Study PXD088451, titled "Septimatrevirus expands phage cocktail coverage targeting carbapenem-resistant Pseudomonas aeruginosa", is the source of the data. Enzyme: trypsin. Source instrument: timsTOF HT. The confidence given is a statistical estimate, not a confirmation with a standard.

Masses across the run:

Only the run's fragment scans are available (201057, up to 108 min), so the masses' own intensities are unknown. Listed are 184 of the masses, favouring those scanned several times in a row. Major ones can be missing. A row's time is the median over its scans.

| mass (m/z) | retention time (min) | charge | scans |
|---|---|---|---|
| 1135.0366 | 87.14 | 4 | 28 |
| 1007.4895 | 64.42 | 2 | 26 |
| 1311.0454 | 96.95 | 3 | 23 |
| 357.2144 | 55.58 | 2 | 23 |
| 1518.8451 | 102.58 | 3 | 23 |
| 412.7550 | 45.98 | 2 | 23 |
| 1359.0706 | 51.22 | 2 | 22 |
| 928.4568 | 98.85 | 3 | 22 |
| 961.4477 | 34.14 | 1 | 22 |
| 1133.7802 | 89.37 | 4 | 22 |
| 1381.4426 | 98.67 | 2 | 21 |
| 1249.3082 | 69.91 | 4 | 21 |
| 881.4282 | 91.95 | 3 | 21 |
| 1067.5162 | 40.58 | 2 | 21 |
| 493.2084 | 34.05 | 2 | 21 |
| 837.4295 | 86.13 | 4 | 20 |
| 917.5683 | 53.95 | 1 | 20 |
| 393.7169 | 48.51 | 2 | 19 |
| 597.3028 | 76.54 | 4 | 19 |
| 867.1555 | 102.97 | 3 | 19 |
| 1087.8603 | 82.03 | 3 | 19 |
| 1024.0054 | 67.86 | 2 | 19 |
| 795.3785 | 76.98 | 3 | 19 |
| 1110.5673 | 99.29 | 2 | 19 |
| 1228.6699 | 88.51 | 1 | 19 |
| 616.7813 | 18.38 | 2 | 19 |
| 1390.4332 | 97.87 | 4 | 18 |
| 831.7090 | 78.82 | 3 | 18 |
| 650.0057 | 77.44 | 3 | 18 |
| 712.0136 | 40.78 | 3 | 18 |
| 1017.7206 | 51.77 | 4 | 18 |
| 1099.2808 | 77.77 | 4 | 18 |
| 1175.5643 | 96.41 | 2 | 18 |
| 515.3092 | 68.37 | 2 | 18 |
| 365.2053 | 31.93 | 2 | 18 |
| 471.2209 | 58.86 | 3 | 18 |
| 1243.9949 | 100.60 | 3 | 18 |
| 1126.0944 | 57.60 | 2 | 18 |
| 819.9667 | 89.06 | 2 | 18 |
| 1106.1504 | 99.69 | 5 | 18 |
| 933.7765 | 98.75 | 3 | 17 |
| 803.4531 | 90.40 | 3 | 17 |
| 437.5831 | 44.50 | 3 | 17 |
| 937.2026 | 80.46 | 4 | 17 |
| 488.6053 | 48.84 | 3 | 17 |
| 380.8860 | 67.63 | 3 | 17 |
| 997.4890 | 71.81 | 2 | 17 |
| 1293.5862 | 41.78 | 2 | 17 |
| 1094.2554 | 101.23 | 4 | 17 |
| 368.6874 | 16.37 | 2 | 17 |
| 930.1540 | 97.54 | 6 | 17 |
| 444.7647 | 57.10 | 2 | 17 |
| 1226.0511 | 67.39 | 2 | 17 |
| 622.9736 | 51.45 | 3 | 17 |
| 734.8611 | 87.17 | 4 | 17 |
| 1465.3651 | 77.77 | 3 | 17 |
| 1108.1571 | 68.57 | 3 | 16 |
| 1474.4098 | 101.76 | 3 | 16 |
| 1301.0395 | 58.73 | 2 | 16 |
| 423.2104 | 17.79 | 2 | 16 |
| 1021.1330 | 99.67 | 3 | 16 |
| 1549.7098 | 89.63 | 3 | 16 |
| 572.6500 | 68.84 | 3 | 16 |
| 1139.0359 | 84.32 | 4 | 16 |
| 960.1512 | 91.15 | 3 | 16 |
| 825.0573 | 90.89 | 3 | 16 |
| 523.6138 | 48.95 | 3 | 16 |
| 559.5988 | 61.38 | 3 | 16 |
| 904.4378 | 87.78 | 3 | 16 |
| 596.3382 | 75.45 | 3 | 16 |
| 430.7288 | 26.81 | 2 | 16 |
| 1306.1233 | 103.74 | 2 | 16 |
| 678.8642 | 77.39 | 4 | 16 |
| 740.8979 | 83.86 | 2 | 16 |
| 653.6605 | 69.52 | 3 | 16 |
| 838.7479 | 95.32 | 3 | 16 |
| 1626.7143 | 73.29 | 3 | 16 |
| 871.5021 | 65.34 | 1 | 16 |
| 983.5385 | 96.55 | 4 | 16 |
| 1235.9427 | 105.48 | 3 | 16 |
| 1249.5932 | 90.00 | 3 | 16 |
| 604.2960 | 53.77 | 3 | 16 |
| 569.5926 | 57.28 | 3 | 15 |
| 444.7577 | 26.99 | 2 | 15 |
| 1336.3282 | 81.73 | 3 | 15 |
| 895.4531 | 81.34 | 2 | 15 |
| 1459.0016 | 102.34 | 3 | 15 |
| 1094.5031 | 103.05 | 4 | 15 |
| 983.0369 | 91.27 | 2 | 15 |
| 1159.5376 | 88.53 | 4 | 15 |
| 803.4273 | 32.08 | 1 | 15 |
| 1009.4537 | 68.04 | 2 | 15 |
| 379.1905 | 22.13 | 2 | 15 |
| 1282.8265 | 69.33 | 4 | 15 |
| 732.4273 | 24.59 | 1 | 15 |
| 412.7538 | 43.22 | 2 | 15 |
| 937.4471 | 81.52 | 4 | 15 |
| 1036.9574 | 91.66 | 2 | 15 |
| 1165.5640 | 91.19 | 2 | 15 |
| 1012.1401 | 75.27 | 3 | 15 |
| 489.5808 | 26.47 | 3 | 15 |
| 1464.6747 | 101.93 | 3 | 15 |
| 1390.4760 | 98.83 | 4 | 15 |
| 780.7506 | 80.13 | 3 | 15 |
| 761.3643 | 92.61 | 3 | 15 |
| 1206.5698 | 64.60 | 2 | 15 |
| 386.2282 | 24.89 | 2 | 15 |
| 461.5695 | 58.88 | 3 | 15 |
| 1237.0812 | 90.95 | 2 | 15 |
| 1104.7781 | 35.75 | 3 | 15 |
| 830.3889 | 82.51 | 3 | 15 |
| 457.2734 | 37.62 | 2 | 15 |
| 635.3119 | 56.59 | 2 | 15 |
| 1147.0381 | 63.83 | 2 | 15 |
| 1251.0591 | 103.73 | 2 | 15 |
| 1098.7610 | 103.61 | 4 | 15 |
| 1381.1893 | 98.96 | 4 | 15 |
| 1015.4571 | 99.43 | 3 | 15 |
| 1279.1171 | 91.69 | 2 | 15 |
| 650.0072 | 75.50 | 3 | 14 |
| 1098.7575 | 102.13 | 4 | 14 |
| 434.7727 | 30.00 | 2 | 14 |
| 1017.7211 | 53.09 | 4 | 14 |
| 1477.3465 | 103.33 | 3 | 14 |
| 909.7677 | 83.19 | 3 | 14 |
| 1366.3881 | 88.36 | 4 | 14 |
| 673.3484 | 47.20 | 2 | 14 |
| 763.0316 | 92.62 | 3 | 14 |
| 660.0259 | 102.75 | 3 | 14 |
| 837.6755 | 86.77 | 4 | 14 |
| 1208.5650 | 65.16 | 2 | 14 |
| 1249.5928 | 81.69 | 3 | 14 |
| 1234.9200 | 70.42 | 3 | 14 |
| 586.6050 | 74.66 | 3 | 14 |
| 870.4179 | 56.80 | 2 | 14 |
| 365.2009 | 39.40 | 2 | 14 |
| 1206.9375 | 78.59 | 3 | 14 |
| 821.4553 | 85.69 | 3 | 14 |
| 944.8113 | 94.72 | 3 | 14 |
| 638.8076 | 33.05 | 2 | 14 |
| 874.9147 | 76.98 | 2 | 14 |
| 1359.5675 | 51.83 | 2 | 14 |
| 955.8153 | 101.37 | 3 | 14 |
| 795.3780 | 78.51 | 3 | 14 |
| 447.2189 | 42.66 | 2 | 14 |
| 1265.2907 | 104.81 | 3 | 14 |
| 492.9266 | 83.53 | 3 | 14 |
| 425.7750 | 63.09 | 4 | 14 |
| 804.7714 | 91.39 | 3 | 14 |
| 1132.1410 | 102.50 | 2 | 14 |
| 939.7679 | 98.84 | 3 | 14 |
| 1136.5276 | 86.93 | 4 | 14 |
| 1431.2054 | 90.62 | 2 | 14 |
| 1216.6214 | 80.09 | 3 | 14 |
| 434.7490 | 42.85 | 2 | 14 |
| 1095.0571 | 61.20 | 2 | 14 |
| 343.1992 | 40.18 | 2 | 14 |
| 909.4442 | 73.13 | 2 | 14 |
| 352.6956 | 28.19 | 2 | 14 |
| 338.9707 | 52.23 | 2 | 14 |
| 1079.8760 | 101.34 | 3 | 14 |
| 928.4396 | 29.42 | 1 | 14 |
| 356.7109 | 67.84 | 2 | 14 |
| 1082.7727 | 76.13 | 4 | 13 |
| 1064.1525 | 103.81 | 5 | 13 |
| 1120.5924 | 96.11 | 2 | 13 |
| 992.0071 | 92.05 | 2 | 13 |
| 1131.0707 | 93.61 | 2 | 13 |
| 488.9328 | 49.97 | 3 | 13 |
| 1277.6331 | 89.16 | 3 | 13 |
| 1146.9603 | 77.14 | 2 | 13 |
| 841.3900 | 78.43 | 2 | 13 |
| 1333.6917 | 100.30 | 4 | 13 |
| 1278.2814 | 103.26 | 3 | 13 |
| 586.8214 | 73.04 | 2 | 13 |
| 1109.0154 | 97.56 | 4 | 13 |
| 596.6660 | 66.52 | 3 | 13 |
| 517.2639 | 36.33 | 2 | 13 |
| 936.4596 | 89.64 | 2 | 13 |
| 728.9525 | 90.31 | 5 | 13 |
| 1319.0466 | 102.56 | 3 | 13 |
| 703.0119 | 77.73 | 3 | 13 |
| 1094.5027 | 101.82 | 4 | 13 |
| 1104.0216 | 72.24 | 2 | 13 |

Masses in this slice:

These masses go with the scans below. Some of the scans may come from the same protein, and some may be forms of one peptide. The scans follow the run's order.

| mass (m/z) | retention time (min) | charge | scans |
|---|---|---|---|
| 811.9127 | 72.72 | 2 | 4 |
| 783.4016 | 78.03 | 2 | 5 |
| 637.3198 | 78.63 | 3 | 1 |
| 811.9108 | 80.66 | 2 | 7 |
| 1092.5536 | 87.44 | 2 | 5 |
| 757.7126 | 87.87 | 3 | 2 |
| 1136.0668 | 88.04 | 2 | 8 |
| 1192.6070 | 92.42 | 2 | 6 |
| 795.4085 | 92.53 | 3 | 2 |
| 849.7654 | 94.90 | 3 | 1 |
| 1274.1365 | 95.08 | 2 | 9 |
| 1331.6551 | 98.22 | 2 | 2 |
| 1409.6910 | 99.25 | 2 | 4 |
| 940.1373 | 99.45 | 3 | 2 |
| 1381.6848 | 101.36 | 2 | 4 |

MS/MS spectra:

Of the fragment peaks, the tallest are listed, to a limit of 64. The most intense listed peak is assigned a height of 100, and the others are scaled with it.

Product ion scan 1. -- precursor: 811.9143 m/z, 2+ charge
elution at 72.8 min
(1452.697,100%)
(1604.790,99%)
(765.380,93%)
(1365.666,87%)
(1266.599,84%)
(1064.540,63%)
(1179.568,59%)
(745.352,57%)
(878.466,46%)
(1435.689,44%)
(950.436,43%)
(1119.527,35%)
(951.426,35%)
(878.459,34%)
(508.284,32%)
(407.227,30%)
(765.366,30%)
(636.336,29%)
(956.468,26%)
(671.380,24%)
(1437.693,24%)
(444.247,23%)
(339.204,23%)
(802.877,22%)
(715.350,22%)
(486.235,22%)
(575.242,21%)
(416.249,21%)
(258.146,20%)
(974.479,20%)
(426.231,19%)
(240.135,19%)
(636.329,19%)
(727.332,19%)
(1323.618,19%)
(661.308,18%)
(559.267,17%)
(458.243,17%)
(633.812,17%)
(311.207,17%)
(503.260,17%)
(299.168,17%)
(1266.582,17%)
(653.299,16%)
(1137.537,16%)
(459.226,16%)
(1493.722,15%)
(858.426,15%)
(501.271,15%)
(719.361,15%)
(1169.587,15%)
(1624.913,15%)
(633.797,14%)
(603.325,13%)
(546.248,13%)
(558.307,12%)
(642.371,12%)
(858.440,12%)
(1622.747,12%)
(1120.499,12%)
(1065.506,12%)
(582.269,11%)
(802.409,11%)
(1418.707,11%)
Matches:
1. GISVSDWIEQTYPK - confident
From: Capsid and scaffold protein (A0A6M4B771, Pseudomonas phage Epa15)
Identified fragments: 1452.697 [y12]; 765.380 [y6]; 1365.666 [y11]; 1266.599 [y10]; 1064.540 [y8]; 1179.568 [y9]; 745.352 [b7]; 1435.689 [y12-NH3]; 878.459 [y7]; 508.284 [y4]; 407.227 [y3]; 636.336 [y5]; 444.247 [b5]; 339.204 [b4-H2O]; 416.249 [a5]; 258.146 [b3]; 426.231 [b5-H2O]; 240.135 [b3-H2O]; 727.332 [b7-H2O]; 559.267 [b6]; 633.797 [y10^2+]; 858.440 [b8]

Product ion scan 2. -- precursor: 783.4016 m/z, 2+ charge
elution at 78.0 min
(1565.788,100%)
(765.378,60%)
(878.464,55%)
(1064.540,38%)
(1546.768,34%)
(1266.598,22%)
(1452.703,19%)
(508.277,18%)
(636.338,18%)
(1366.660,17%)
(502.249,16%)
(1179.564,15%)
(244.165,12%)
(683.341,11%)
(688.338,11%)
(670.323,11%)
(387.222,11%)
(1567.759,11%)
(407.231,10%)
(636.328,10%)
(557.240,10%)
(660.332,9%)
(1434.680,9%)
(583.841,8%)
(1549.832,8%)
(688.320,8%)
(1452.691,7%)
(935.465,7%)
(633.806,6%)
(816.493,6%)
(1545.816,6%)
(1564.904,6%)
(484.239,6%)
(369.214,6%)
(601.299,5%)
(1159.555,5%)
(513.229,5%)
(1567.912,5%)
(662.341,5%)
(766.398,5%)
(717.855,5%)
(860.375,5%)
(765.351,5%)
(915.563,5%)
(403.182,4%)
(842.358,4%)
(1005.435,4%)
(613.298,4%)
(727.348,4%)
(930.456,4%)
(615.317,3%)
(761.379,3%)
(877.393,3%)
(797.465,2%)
Relative to scan 1, this peptide measures about 57.03 Da lighter. The peaks in common include that scan's y5, y6, y7, y8, y9, y10, y10^2+ and y12. Moved by the same mass: scan 1's b5 to 387.222 (b4 here), b6 to 502.249 (b5 here), b7 to 688.338 (b6 here).
Matches:
1. ISVSDWIEQTYPK - confident
From: Capsid and scaffold protein (A0A6M4B771, Pseudomonas phage Epa15)
Identified fragments: 1565.788 [parent]; 765.378 [y6]; 878.464 [y7]; 1064.540 [y8]; 1266.598 [y10]; 1452.703 [y12]; 508.277 [y4]; 636.338 [y5]; 502.249 [b5]; 1179.564 [y9]; 244.165 [y2]; 683.341 [y11^2+]; 688.338 [b6]; 670.323 [b6-H2O]; 387.222 [b4]; 407.231 [y3]; 660.332 [a6]; 1434.680 [y12-H2O]; 633.806 [y10^2+]; 484.239 [b5-H2O]; 369.214 [b4-H2O]; 1159.555 [b10]; 717.855 [y12-H2O^2+]; 930.456 [b8]

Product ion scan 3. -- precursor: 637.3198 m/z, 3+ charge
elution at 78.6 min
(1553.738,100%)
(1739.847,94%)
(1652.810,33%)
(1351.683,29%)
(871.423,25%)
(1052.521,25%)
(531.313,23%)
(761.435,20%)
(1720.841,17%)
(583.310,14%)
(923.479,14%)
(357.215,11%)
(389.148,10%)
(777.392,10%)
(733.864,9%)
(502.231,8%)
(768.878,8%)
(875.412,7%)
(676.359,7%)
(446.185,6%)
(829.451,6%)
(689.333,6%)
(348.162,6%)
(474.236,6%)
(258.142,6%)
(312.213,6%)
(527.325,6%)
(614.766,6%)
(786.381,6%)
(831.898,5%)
Compared with scan 1, this peptide measures about 287.12 Da heavier. Shared peaks include scan 1's b3. Moved by the same mass: scan 1's y5 to 923.479 (y7 here), y6 to 1052.521 (y8 here), y8 to 1351.683 (y10 here), y10 to 1553.738 (y12 here), y11 to 1652.810 (y13 here).
Matches:
1. GISVSDWIEQTYPKMR - confident
From: Capsid and scaffold protein (A0A6M4B771, Pseudomonas phage Epa15)
Identified fragments: 1553.738 [y12]; 1739.847 [y14]; 1652.810 [y13]; 1351.683 [y10]; 1052.521 [y8]; 531.313 [y4]; 583.310 [y9^2+]; 923.479 [y7]; 357.215 [b4]; 389.148 [internal SDW]; 733.864 [y11^2+]; 502.231 [internal SDWI]; 258.142 [b3]

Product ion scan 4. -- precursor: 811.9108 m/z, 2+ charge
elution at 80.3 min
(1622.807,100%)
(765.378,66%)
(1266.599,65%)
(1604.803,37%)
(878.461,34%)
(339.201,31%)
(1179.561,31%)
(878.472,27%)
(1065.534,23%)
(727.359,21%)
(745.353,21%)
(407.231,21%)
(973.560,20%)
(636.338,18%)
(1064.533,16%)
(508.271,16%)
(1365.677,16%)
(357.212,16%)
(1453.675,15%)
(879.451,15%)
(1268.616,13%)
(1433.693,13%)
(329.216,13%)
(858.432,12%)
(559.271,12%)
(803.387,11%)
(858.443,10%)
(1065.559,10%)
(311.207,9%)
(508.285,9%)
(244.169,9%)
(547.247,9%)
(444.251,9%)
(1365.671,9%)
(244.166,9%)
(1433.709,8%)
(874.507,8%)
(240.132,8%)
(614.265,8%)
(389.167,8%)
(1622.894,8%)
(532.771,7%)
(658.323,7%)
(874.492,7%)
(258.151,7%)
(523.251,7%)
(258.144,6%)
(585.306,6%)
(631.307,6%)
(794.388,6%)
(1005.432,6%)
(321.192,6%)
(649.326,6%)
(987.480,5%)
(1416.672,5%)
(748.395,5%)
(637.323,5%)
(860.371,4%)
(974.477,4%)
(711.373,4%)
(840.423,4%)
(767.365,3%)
Same precursor as scan 1, but 8 min later. The peaks in common include that scan's y4, y5, y6, y7, y8, y9, y10 and y11.
Matches:
1. GISVSDWIEQTYPK - confident
From: Capsid and scaffold protein (A0A6M4B771, Pseudomonas phage Epa15)
Identified fragments: 1622.807 [parent]; 765.378 [y6]; 1266.599 [y10]; 878.461 [y7]; 339.201 [b4-H2O]; 1179.561 [y9]; 745.353 [b7]; 407.231 [y3]; 636.338 [y5]; 1064.533 [y8]; 508.271 [y4]; 357.212 [b4]; 329.216 [a4]; 858.432 [b8]; 559.271 [b6]; 803.387 [parent-NH3^2+]; 444.251 [b5]; 1365.671 [y11]; 244.166 [y2]; 240.132 [b3-H2O]; 389.167 [internal SVSD]; 532.771 [y8^2+]; 258.144 [b3]; 987.480 [b9]; 840.423 [b8-H2O]

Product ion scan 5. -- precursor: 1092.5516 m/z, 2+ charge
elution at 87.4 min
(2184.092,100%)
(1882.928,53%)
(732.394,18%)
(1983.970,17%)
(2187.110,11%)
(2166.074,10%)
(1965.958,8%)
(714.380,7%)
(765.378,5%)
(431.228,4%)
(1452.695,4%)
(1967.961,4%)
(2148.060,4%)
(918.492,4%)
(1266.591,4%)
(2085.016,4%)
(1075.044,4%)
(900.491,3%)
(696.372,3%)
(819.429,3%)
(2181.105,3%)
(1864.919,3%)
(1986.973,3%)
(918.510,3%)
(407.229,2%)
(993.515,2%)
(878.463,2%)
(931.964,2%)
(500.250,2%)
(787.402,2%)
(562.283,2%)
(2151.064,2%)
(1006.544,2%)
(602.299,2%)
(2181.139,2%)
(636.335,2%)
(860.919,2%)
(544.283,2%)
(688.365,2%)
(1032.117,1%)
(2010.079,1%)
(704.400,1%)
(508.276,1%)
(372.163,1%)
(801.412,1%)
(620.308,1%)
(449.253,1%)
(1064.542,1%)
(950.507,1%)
Relative to scan 1, the neutral mass is about 561.27 Da heavier. The peaks in common include that scan's y3, y4, y5, y6, y7, y8, y10 and y12. Shifted by that mass: scan 1's b3 to 819.429 (b8 here).
Matches:
1. VTTPYGISVSDWIEQTYPK - confident
From: Capsid and scaffold protein (A0A6M4B771, Pseudomonas phage Epa15)
Identified fragments: 2184.092 [parent]; 1882.928 [y16]; 732.394 [b7]; 1983.970 [y17]; 1965.958 [y17-H2O]; 714.380 [b7-H2O]; 765.378 [y6]; 431.228 [internal PYGI]; 1452.695 [y12]; 918.492 [b9]; 1266.591 [y10]; 2085.016 [y18]; 900.491 [b9-H2O]; 819.429 [b8]; 1864.919 [y16-H2O]; 407.229 [y3]; 878.463 [y7]; 562.283 [b5]; 636.335 [y5]; 704.400 [a7]; 508.276 [y4]; 801.412 [b8-H2O]; 1064.542 [y8]

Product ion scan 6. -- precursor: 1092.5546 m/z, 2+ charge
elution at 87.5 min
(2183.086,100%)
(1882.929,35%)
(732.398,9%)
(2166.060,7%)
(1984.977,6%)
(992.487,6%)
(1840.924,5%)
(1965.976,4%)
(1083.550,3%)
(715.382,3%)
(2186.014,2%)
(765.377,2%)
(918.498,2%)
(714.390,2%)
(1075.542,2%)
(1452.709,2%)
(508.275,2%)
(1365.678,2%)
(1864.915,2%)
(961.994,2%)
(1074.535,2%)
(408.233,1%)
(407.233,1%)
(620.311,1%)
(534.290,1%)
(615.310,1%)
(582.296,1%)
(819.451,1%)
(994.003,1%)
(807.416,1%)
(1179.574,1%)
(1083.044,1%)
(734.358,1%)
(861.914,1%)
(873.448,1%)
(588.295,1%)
The same precursor as scan 5 and at about the same time. Shared peaks include scan 5's b7, b9, y3, y4, y6, y12 and y16.
Matches:
1. VTTPYGISVSDWIEQTYPK - confident
From: Capsid and scaffold protein (A0A6M4B771, Pseudomonas phage Epa15)
Identified fragments: 1882.929 [y16]; 732.398 [b7]; 992.487 [y17^2+]; 1965.976 [y17-H2O]; 1083.550 [parent-H2O^2+]; 765.377 [y6]; 918.498 [b9]; 714.390 [b7-H2O]; 1452.709 [y12]; 508.275 [y4]; 1365.678 [y11]; 1864.915 [y16-H2O]; 407.233 [y3]; 1179.574 [y9]

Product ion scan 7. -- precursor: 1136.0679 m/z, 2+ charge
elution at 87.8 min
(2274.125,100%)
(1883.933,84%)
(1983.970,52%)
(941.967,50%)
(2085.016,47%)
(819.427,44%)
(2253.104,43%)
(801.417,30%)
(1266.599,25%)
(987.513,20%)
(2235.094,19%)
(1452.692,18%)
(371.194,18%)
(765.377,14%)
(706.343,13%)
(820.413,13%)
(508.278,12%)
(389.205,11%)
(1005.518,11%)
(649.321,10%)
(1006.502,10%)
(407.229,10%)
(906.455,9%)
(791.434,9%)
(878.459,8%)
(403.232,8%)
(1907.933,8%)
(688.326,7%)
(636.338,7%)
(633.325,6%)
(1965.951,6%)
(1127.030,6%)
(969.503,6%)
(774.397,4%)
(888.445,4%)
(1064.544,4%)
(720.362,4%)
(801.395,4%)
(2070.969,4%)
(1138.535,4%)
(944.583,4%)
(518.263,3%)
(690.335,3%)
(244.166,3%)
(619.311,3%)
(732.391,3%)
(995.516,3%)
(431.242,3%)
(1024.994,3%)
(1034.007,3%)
Relative to scan 6, this peptide measures about 87.03 Da heavier. Shared peaks include that scan's y3, y4, y6 and y12. Shifted by that mass: that scan's b7 to 819.427 (b8 here), b9 to 1005.518 (b10 here), y9 to 1266.599 (y10 here).
Matches:
1. SVTTPYGISVSDWIEQTYPK - confident
From: Capsid and scaffold protein (A0A6M4B771, Pseudomonas phage Epa15)
Identified fragments: 1983.970 [y17]; 941.967 [y16^2+]; 2085.016 [y18]; 819.427 [b8]; 801.417 [b8-H2O]; 1266.599 [y10]; 987.513 [b10-H2O]; 1452.692 [y12]; 371.194 [b4-H2O]; 765.377 [y6]; 706.343 [b7]; 508.278 [y4]; 389.205 [b4]; 1005.518 [b10]; 649.321 [b6]; 407.229 [y3]; 906.455 [b9]; 791.434 [a8]; 878.459 [y7]; 688.326 [b7-H2O]; 636.338 [y5]; 1965.951 [y17-H2O]; 774.397 [y13-H2O^2+]; 888.445 [b9-H2O]; 1064.544 [y8]; 518.263 [internal PYGIS]; 244.166 [y2]; 619.311 [y5-NH3]; 1034.007 [y18-H2O^2+]

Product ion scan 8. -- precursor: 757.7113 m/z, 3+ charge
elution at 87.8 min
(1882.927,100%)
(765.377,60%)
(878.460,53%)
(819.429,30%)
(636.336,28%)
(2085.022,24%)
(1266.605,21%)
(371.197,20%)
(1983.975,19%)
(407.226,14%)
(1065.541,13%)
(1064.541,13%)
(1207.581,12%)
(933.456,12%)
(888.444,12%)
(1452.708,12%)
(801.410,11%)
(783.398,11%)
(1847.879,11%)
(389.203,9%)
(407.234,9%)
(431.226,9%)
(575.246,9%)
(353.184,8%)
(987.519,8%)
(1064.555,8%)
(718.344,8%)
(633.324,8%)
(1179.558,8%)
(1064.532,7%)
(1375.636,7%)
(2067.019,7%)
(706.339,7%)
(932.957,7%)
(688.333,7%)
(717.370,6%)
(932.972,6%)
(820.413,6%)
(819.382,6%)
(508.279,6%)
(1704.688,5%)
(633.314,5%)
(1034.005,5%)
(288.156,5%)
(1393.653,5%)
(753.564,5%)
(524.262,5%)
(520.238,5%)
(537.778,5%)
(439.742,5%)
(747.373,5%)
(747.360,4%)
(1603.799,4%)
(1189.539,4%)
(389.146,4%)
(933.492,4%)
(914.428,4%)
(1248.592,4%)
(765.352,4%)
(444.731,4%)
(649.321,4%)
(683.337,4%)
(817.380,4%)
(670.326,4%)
Same neutral mass as scan 7, at another charge and at about the same time. Recurring here: that scan's y5, y6, y7, y8, y10, y12, y17 and y18.
Matches:
1. SVTTPYGISVSDWIEQTYPK - confident
From: Capsid and scaffold protein (A0A6M4B771, Pseudomonas phage Epa15)
Identified fragments: 1882.927 [y16]; 765.377 [y6]; 878.460 [y7]; 819.429 [b8]; 636.336 [y5]; 2085.022 [y18]; 1266.605 [y10]; 371.197 [b4-H2O]; 1983.975 [y17]; 407.226 [y3]; 1065.541 [y8 isotope]; 1064.541 [y8]; 1207.581 [b12]; 933.456 [y16-NH3^2+]; 888.444 [b9-H2O]; 1452.708 [y12]; 801.410 [b8-H2O]; 783.398 [y13^2+]; 1847.879 [b17-NH3]; 389.203 [b4]; 431.226 [y7-NH3^2+]; 987.519 [b10-H2O]; 718.344 [y12-NH3^2+]; 1179.558 [y9]; 1375.636 [b13-H2O]; 2067.019 [y18-H2O]; 706.339 [b7]; 932.957 [y16-H2O^2+]; 688.333 [b7-H2O]; 508.279 [y4]; 1034.005 [y18-H2O^2+]; 288.156 [b3]; 1393.653 [b13]; 524.262 [y8-NH3^2+]; 439.742 [y7^2+]; 747.373 [y6-H2O]; 389.146 [internal SDW]; 1248.592 [y10-H2O]; 649.321 [b6]; 683.337 [y11^2+]

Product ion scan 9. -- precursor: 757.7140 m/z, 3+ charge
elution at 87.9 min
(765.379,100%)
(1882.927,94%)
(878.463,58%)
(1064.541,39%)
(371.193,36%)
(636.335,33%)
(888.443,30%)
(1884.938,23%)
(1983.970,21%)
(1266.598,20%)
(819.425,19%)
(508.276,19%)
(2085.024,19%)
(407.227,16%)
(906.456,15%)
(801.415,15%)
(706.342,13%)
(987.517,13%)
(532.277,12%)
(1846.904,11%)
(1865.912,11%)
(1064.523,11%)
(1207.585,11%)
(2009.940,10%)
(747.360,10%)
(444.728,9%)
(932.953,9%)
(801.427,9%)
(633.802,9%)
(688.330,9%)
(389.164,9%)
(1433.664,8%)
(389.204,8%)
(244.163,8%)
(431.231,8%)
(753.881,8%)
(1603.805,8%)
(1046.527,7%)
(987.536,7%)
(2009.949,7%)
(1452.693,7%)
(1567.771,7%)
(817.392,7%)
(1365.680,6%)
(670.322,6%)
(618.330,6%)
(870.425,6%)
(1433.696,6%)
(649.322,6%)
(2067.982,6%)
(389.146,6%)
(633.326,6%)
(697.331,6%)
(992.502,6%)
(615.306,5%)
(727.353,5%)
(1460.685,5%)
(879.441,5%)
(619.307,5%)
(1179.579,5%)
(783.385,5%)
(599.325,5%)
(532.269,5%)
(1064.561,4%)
Same neutral mass as scan 7, in a different charge state and at about the same time. The peaks in common include scan 7's y5, y6, y7, y8, y10, y12, y17 and y18.
Matches:
1. SVTTPYGISVSDWIEQTYPK - confident
From: Capsid and scaffold protein (A0A6M4B771, Pseudomonas phage Epa15)
Identified fragments: 765.379 [y6]; 1882.927 [y16]; 878.463 [y7]; 1064.541 [y8]; 371.193 [b4-H2O]; 636.335 [y5]; 888.443 [b9-H2O]; 1983.970 [y17]; 1266.598 [y10]; 819.425 [b8]; 508.276 [y4]; 2085.024 [y18]; 407.227 [y3]; 906.456 [b9]; 801.415 [b8-H2O]; 706.342 [b7]; 987.517 [b10-H2O]; 1846.904 [b17-H2O]; 1865.912 [y16-NH3]; 1207.585 [b12]; 747.360 [y6-H2O]; 932.953 [y16-H2O^2+]; 633.802 [y10^2+]; 688.330 [b7-H2O]; 389.164 [internal SVSD]; 389.204 [b4]; 244.163 [y2]; 431.231 [internal PYGI]; 1046.527 [y8-H2O]; 2009.949 [b18-H2O]; 1452.693 [y12]; 1365.680 [y11]; 618.330 [y5-H2O]; 649.322 [b6]; 2067.982 [y18-NH3]; 389.146 [internal SDW]; 992.502 [y17^2+]; 619.307 [y5-NH3]; 1179.579 [y9]; 783.385 [y13^2+]

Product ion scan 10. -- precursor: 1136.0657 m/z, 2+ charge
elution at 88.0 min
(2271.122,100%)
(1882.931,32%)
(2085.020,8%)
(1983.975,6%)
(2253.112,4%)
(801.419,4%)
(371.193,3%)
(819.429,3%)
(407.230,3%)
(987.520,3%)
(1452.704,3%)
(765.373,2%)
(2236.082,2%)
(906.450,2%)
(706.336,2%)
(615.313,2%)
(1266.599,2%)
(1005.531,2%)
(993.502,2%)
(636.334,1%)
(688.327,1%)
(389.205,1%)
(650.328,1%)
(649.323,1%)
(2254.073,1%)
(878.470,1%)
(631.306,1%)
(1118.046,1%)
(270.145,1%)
The same neutral mass as scan 9, at another charge and at about the same time. The peaks in common include that scan's y5, y6, y7, y10, y12, y16, y17 and y18.
Matches:
1. SVTTPYGISVSDWIEQTYPK - confident
From: Capsid and scaffold protein (A0A6M4B771, Pseudomonas phage Epa15)
Identified fragments: 2271.122 [parent]; 1882.931 [y16]; 2085.020 [y18]; 1983.975 [y17]; 801.419 [b8-H2O]; 371.193 [b4-H2O]; 819.429 [b8]; 407.230 [y3]; 987.520 [b10-H2O]; 1452.704 [y12]; 765.373 [y6]; 906.450 [b9]; 706.336 [b7]; 1266.599 [y10]; 1005.531 [b10]; 636.334 [y5]; 688.327 [b7-H2O]; 389.205 [b4]; 649.323 [b6]; 878.470 [y7]; 631.306 [b6-H2O]; 270.145 [b3-H2O]

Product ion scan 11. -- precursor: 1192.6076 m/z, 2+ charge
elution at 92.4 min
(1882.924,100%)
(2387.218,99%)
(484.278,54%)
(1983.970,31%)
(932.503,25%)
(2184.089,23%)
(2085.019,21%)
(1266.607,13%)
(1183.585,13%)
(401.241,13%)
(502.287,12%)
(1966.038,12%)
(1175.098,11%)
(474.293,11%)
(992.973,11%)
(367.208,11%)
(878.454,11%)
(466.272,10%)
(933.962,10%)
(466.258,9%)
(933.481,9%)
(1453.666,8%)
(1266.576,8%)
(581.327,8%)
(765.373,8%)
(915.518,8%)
Relative to scan 7, the neutral mass is about 113.08 Da heavier. Recurring here: that scan's y6, y7, y10, y17 and y18. Moved by the same mass: that scan's b4 to 502.287 (b5 here), b8 to 932.503 (b9 here).
Matches:
1. LSVTTPYGISVSDWIEQTYPK - probable
From: Capsid and scaffold protein (A0A6M4B771, Pseudomonas phage Epa15)
Identified fragments: 1882.924 [y16]; 484.278 [b5-H2O]; 1983.970 [y17]; 932.503 [b9]; 2184.089 [y19]; 2085.019 [y18]; 1266.607 [y10]; 1183.585 [parent-H2O^2+]; 401.241 [b4]; 502.287 [b5]; 474.293 [a5]; 878.454 [y7]; 581.327 [b6-H2O]; 765.373 [y6]

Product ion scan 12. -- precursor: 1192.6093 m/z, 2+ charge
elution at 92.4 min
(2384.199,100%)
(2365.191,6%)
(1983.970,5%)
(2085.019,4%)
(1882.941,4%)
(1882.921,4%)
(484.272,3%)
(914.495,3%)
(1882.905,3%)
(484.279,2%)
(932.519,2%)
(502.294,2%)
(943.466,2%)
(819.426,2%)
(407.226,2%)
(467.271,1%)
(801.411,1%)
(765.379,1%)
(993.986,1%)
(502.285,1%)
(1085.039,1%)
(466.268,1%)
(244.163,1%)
The same precursor as scan 11 and at about the same time. Shared peaks include scan 11's b5, y6, y16, y17 and y18.
Matches:
1. LSVTTPYGISVSDWIEQTYPK - probable
From: Capsid and scaffold protein (A0A6M4B771, Pseudomonas phage Epa15)
Identified fragments: 2384.199 [parent]; 1983.970 [y17]; 2085.019 [y18]; 1882.921 [y16]; 914.495 [b9-H2O]; 484.279 [b5-H2O]; 819.426 [b8]; 407.226 [y3]; 801.411 [b8-H2O]; 765.379 [y6]; 502.285 [b5]; 244.163 [y2]

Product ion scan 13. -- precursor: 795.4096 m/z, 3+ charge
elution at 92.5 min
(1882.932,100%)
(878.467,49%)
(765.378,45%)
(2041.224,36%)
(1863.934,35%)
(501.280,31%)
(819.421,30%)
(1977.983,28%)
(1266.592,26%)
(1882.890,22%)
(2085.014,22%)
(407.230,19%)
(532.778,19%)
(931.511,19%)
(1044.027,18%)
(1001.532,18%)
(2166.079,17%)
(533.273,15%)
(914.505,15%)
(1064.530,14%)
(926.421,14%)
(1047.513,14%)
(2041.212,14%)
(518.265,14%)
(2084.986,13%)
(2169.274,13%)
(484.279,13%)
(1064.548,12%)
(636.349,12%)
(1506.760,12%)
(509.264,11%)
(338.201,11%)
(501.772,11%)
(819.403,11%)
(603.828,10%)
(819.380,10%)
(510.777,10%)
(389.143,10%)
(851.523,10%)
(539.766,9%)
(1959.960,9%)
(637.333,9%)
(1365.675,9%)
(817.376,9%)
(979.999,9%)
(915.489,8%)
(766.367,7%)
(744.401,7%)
Same neutral mass as scan 12, at another charge and at about the same time. Recurring here: that scan's b8, y3, y6, y16 and y18.
Matches:
1. LSVTTPYGISVSDWIEQTYPK - probable
From: Capsid and scaffold protein (A0A6M4B771, Pseudomonas phage Epa15)
Identified fragments: 1882.932 [y16]; 878.467 [y7]; 765.378 [y6]; 819.421 [b8]; 1977.983 [b18]; 1266.592 [y10]; 2085.014 [y18]; 407.230 [y3]; 532.778 [y8^2+]; 1001.532 [b10-H2O]; 2166.079 [y19-H2O]; 914.505 [b9-H2O]; 1047.513 [y8-NH3]; 518.265 [internal PYGIS]; 484.279 [b5-H2O]; 1064.548 [y8]; 1506.760 [b14]; 1959.960 [b18-H2O]; 1365.675 [y11]; 744.401 [b7-H2O]

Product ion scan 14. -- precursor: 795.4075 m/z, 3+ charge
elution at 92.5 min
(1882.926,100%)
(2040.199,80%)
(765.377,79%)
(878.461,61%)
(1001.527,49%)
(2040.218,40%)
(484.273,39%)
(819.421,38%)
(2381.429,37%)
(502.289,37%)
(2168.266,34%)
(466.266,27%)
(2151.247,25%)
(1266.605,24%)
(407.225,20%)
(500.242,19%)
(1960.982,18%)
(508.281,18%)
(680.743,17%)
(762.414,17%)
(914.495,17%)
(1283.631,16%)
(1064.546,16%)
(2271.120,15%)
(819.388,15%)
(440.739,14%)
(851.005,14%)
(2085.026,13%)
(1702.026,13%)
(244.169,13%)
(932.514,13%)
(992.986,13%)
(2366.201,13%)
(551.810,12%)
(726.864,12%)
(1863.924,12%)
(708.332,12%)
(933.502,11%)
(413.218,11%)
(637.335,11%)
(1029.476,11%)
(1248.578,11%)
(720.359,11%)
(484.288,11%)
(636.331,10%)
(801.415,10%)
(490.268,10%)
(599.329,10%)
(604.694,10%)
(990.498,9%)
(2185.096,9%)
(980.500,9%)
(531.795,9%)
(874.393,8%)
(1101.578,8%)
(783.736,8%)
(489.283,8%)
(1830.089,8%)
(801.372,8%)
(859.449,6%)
Same neutral mass as scan 11, at another charge and at about the same time. Shared peaks include scan 11's b5, b9, y6, y7, y10, y16 and y18.
Matches:
1. LSVTTPYGISVSDWIEQTYPK - confident
From: Capsid and scaffold protein (A0A6M4B771, Pseudomonas phage Epa15)
Identified fragments: 1882.926 [y16]; 765.377 [y6]; 878.461 [y7]; 1001.527 [b10-H2O]; 484.273 [b5-H2O]; 819.421 [b8]; 502.289 [b5]; 1266.605 [y10]; 407.225 [y3]; 1960.982 [b18-NH3]; 508.281 [y4]; 762.414 [b7]; 914.495 [b9-H2O]; 1064.546 [y8]; 2271.120 [y20]; 2085.026 [y18]; 244.169 [y2]; 932.514 [b9]; 726.864 [y12^2+]; 1248.578 [y10-H2O]; 636.331 [y5]; 801.415 [b8-H2O]; 490.268 [y4-H2O]; 599.329 [b6]

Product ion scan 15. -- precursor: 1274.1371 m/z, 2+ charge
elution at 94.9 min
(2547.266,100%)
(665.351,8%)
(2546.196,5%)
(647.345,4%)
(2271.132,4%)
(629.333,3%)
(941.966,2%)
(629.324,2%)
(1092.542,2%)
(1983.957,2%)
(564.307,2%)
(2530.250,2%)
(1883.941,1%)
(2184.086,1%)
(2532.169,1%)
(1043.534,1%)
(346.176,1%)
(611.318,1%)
Against scan 11, this peptide measures about 163.06 Da heavier. The peaks in common include scan 11's y17 and y19. Moved by the same mass: scan 11's b4 to 564.307 (b5 here), b5 to 665.351 (b6 here).
Matches:
1. YLSVTTPYGISVSDWIEQTYPK - possible
From: Capsid and scaffold protein (A0A6M4B771, Pseudomonas phage Epa15), if the peptide is right
Identified fragments: 2547.266 [parent]; 665.351 [b6]; 647.345 [b6-H2O]; 2271.132 [y20]; 941.966 [y16^2+]; 1092.542 [y19^2+]; 1983.957 [y17]; 564.307 [b5]; 2184.086 [y19]; 346.176 [b3-H2O]

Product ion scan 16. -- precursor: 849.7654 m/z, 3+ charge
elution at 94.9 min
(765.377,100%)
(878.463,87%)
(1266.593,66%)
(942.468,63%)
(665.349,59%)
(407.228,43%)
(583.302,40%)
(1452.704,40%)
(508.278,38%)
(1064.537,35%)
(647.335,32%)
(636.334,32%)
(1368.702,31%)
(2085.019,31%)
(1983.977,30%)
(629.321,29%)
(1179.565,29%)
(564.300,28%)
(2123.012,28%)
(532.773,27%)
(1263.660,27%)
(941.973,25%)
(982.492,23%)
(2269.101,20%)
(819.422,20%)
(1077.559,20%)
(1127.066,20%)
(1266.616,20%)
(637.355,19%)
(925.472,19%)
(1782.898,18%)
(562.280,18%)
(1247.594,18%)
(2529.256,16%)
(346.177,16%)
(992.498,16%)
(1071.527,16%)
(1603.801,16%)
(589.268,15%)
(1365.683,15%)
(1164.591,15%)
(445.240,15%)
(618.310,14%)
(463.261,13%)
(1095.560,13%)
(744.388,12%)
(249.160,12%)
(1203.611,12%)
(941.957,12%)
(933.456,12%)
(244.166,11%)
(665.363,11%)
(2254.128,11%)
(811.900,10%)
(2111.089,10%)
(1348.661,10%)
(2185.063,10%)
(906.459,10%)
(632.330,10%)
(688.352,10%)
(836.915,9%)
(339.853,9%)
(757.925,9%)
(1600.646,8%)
Against scan 13, the neutral mass is about 163.07 Da heavier. Shared peaks include scan 13's y3, y6, y7, y8, y8^2+, y10, y11 and y18. Shifted by that mass: scan 13's b8 to 982.492 (b9 here).
Matches:
1. YLSVTTPYGISVSDWIEQTYPK - confident
From: Capsid and scaffold protein (A0A6M4B771, Pseudomonas phage Epa15)
Identified fragments: 765.377 [y6]; 878.463 [y7]; 1266.593 [y10]; 665.349 [b6]; 407.228 [y3]; 1452.704 [y12]; 508.278 [y4]; 1064.537 [y8]; 647.335 [b6-H2O]; 636.334 [y5]; 1368.702 [b13]; 2085.019 [y18]; 1983.977 [y17]; 1179.565 [y9]; 564.300 [b5]; 2123.012 [b19-H2O]; 532.773 [y8^2+]; 1263.660 [b12-H2O]; 941.973 [y16^2+]; 982.492 [b9]; 1077.559 [b10-H2O]; 1127.066 [y20-H2O^2+]; 637.355 [a6]; 925.472 [b8]; 1782.898 [b16]; 346.177 [b3-H2O]; 992.498 [y17^2+]; 1365.683 [y11]; 1164.591 [b11-H2O]; 445.240 [b4-H2O]; 463.261 [b4]; 1095.560 [b10]; 744.388 [b7-H2O]; 249.160 [a2]; 933.456 [y16-NH3^2+]; 244.166 [y2]; 2254.128 [y20-NH3]; 811.900 [y14^2+]; 1348.661 [y11-NH3]

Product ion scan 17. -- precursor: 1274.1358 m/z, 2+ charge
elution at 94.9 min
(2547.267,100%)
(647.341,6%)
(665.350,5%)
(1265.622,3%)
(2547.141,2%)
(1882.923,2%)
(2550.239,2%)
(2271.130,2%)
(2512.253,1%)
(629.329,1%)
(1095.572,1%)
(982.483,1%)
Same neutral mass as scan 16, at another charge and at about the same time. The peaks in common include scan 16's b6, b9 and b10.
Matches:
1. YLSVTTPYGISVSDWIEQTYPK - possible
From: Capsid and scaffold protein (A0A6M4B771, Pseudomonas phage Epa15), if the peptide is right
Identified fragments: 2547.267 [parent]; 647.341 [b6-H2O]; 665.350 [b6]; 1265.622 [parent-NH3^2+]; 1882.923 [y16]; 2271.130 [y20]; 1095.572 [b10]; 982.483 [b9]

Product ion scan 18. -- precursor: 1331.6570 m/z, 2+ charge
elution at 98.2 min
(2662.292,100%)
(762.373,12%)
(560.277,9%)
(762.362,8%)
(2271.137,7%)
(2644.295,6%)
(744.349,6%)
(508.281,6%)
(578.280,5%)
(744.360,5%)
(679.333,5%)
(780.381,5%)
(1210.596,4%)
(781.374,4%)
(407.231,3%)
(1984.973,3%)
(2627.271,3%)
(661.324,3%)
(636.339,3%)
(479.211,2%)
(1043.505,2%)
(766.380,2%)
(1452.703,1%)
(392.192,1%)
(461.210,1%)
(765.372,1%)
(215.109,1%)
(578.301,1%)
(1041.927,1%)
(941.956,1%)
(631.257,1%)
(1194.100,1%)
Relative to scan 16, the neutral mass is about 115.03 Da heavier. Shared peaks include scan 16's y3, y4, y5, y6, y12 and y16^2+. Shifted by that mass: that scan's b4 to 578.280 (b5 here), b5 to 679.333 (b6 here), b6 to 780.381 (b7 here), b10 to 1210.596 (b11 here).
Matches:
1. DYLSVTTPYGISVSDWIEQTYPK - probable
From: Capsid and scaffold protein (A0A6M4B771, Pseudomonas phage Epa15)
Identified fragments: 2662.292 [parent]; 560.277 [b5-H2O]; 762.362 [b7-H2O]; 2271.137 [y20]; 508.281 [y4]; 578.280 [b5]; 679.333 [b6]; 780.381 [b7]; 1210.596 [b11]; 407.231 [y3]; 661.324 [b6-H2O]; 636.339 [y5]; 479.211 [b4]; 1452.703 [y12]; 461.210 [b4-H2O]; 765.372 [y6]; 941.956 [y16^2+]

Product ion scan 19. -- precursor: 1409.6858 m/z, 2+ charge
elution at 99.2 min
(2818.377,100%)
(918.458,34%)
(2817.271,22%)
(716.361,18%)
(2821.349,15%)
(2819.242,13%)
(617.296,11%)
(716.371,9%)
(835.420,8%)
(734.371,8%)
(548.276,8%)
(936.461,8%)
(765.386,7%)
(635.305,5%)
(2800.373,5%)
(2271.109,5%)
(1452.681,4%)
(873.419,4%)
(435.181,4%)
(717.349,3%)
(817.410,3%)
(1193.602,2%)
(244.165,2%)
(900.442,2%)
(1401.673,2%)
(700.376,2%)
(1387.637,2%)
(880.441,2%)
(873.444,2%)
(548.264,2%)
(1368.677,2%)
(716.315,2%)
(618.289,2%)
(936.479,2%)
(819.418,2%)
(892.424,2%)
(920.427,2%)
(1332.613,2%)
Matches:
1. (cam)-VDYLSVTTPYGISVSDWIEQTYPK - unlikely
From: Capsid and scaffold protein (A0A6M4B771, Pseudomonas phage Epa15), if the peptide is right
Identified fragments: 2818.377 [parent]; 918.458 [b8-H2O]; 716.361 [b6-H2O]; 617.296 [b5-H2O]; 835.420 [b7]; 734.371 [b6]; 548.276 [b4]; 936.461 [b8]; 765.386 [y6]; 635.305 [b5]; 2271.109 [y20]; 1452.681 [y12]; 435.181 [b3]; 817.410 [b7-H2O]; 244.165 [y2]

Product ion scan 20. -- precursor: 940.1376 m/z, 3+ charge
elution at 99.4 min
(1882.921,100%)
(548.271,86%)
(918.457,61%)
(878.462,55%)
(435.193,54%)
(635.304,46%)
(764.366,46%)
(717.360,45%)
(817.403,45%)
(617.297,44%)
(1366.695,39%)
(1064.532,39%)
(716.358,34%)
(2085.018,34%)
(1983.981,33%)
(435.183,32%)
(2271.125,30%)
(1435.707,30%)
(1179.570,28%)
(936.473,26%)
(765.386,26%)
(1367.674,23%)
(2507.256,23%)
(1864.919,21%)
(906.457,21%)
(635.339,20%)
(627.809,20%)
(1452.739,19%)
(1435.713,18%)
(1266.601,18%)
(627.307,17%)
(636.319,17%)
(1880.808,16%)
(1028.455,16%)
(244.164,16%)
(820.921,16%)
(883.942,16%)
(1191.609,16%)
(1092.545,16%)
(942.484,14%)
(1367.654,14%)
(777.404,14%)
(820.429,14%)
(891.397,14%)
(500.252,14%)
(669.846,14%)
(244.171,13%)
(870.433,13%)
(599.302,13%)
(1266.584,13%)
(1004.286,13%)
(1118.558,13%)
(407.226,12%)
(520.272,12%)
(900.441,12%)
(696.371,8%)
Relative to scan 18, this peptide measures about 156.09 Da heavier. The peaks in common include scan 18's y3, y6 and y20. Moved by the same mass: scan 18's b4 to 635.304 (b5 here), b7 to 936.473 (b8 here), b11 to 1366.695 (b12 here).
Matches:
1. (cam)-VDYLSVTTPYGISVSDWIEQTYPK - likely
2. VD(cam)YLSVTTPYGISVSDWIEQTYPK - unlikely
From: Capsid and scaffold protein (A0A6M4B771, Pseudomonas phage Epa15), if the peptide is right
Identified fragments under the best match: 1882.921 [y16]; 548.271 [b4]; 918.457 [b8-H2O]; 878.462 [y7]; 635.304 [b5]; 817.403 [b7-H2O]; 617.297 [b5-H2O]; 1366.695 [b12]; 1064.532 [y8]; 716.358 [b6-H2O]; 2085.018 [y18]; 1983.981 [y17]; 435.183 [b3]; 2271.125 [y20]; 1179.570 [y9]; 936.473 [b8]; 765.386 [y6]; 1864.919 [y16-H2O]; 1435.713 [b13-H2O]; 1266.601 [y10]; 244.164 [y2]; 1092.545 [y19^2+]; 407.226 [y3]

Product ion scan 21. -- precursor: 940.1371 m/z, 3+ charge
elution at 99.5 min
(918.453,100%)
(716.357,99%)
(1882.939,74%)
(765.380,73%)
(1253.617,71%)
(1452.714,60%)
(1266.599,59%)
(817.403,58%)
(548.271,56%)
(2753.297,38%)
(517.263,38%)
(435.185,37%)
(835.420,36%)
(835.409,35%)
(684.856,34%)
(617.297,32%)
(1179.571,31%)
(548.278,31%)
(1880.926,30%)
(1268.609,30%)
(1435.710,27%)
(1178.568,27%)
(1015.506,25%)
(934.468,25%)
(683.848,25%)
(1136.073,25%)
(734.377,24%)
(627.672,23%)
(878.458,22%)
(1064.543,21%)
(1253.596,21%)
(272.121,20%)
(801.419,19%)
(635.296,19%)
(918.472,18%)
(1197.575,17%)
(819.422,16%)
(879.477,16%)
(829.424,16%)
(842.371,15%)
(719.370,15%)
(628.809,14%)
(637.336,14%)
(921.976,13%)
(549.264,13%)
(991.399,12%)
Relative to scan 18, the neutral mass is about 156.09 Da heavier. Recurring here: scan 18's y6 and y12. Shifted by that mass: scan 18's b4 to 635.296 (b5 here), b5 to 734.377 (b6 here), b6 to 835.420 (b7 here).
Matches:
1. (cam)-VDYLSVTTPYGISVSDWIEQTYPK - likely
From: Capsid and scaffold protein (A0A6M4B771, Pseudomonas phage Epa15), if the peptide is right
Identified fragments: 918.453 [b8-H2O]; 716.357 [b6-H2O]; 1882.939 [y16]; 765.380 [y6]; 1452.714 [y12]; 1266.599 [y10]; 817.403 [b7-H2O]; 548.271 [b4]; 435.185 [b3]; 835.420 [b7]; 617.297 [b5-H2O]; 1179.571 [y9]; 1435.710 [b13-H2O]; 1178.568 [b10-H2O]; 1015.506 [b9-H2O]; 934.468 [parent-NH3^3+]; 1136.073 [y20^2+]; 734.377 [b6]; 878.458 [y7]; 1064.543 [y8]; 1253.596 [b11]; 272.121 [b2]; 635.296 [b5]

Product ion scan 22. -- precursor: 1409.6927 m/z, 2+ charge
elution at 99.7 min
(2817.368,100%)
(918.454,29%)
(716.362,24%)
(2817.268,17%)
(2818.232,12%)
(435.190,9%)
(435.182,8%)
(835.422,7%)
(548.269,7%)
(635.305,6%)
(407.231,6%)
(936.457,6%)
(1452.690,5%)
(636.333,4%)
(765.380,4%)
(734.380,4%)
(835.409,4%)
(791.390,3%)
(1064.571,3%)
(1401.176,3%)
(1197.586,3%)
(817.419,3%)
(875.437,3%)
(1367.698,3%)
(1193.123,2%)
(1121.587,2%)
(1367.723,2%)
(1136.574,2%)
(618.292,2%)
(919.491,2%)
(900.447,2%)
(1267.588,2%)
Matches:
1. (cam)-VDYLSVTTPYGISVSDWIEQTYPK - possible
From: Capsid and scaffold protein (A0A6M4B771, Pseudomonas phage Epa15), if the peptide is right
Identified fragments: 918.454 [b8-H2O]; 716.362 [b6-H2O]; 435.190 [b3]; 835.422 [b7]; 548.269 [b4]; 635.305 [b5]; 407.231 [y3]; 936.457 [b8]; 1452.690 [y12]; 636.333 [y5]; 765.380 [y6]; 734.380 [b6]; 1401.176 [parent-NH3^2+]; 817.419 [b7-H2O]

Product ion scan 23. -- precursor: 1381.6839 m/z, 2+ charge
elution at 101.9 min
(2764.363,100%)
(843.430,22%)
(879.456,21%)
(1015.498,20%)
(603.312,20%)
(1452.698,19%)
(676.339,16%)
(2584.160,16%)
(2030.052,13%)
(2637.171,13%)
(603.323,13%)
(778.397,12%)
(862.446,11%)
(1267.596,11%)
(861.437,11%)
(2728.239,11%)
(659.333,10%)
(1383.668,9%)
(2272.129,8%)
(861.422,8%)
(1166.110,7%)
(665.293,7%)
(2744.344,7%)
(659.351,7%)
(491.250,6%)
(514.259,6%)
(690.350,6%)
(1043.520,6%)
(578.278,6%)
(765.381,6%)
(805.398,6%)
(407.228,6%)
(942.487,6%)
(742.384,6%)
Matches:
1. VDYLSVTTPYGISVSDWIEQTYPK via the M+1 peak - likely
From: Capsid and scaffold protein (A0A6M4B771, Pseudomonas phage Epa15), if the peptide is right
Identified fragments: 1452.698 [y12]; 778.397 [b7]; 862.446 [b8-H2O isotope]; 861.437 [b8-H2O]; 659.333 [b6-H2O]; 491.250 [b4]; 578.278 [b5]; 765.381 [y6]; 407.228 [y3]

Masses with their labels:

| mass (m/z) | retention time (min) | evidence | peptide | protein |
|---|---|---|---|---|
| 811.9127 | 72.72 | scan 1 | GISVSDWIEQTYPK | Capsid and scaffold protein (A0A6M4B771) |
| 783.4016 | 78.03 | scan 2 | ISVSDWIEQTYPK | Capsid and scaffold protein (A0A6M4B771) |
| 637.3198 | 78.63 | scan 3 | GISVSDWIEQTYPKMR | Capsid and scaffold protein (A0A6M4B771) |
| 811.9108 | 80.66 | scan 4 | GISVSDWIEQTYPK | Capsid and scaffold protein (A0A6M4B771) |
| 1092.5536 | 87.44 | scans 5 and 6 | VTTPYGISVSDWIEQTYPK | Capsid and scaffold protein (A0A6M4B771) |
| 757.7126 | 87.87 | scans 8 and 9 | SVTTPYGISVSDWIEQTYPK | Capsid and scaffold protein (A0A6M4B771) |
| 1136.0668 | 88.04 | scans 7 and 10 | SVTTPYGISVSDWIEQTYPK | Capsid and scaffold protein (A0A6M4B771) |
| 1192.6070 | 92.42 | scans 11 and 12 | LSVTTPYGISVSDWIEQTYPK | Capsid and scaffold protein (A0A6M4B771) |
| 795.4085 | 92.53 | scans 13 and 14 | LSVTTPYGISVSDWIEQTYPK | Capsid and scaffold protein (A0A6M4B771) |
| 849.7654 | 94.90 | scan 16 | YLSVTTPYGISVSDWIEQTYPK | Capsid and scaffold protein (A0A6M4B771) |
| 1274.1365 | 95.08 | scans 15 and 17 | YLSVTTPYGISVSDWIEQTYPK (uncertain) | Capsid and scaffold protein (A0A6M4B771), if the peptide is right |
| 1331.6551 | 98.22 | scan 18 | DYLSVTTPYGISVSDWIEQTYPK | Capsid and scaffold protein (A0A6M4B771) |
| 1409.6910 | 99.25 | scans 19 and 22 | (cam)-VDYLSVTTPYGISVSDWIEQTYPK (only a guess) | Capsid and scaffold protein (A0A6M4B771), if the peptide is right |
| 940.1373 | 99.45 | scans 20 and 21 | (cam)-VDYLSVTTPYGISVSDWIEQTYPK (uncertain) | Capsid and scaffold protein (A0A6M4B771), if the peptide is right |
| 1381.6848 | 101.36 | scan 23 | VDYLSVTTPYGISVSDWIEQTYPK via the M+1 peak (uncertain) | Capsid and scaffold protein (A0A6M4B771), if the peptide is right |

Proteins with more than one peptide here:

- Scans 1, 2, 3, 4, 5, 6, 7, 8, 9, 10, 11, 12, 13, 14, 16 and 18: 8 peptides of Capsid and scaffold protein (A0A6M4B771, Pseudomonas phage Epa15). These scans cover residues 271-295 of its 382 residues. Scans 15, 17, 19, 20, 21, 22 and 23 may belong here too.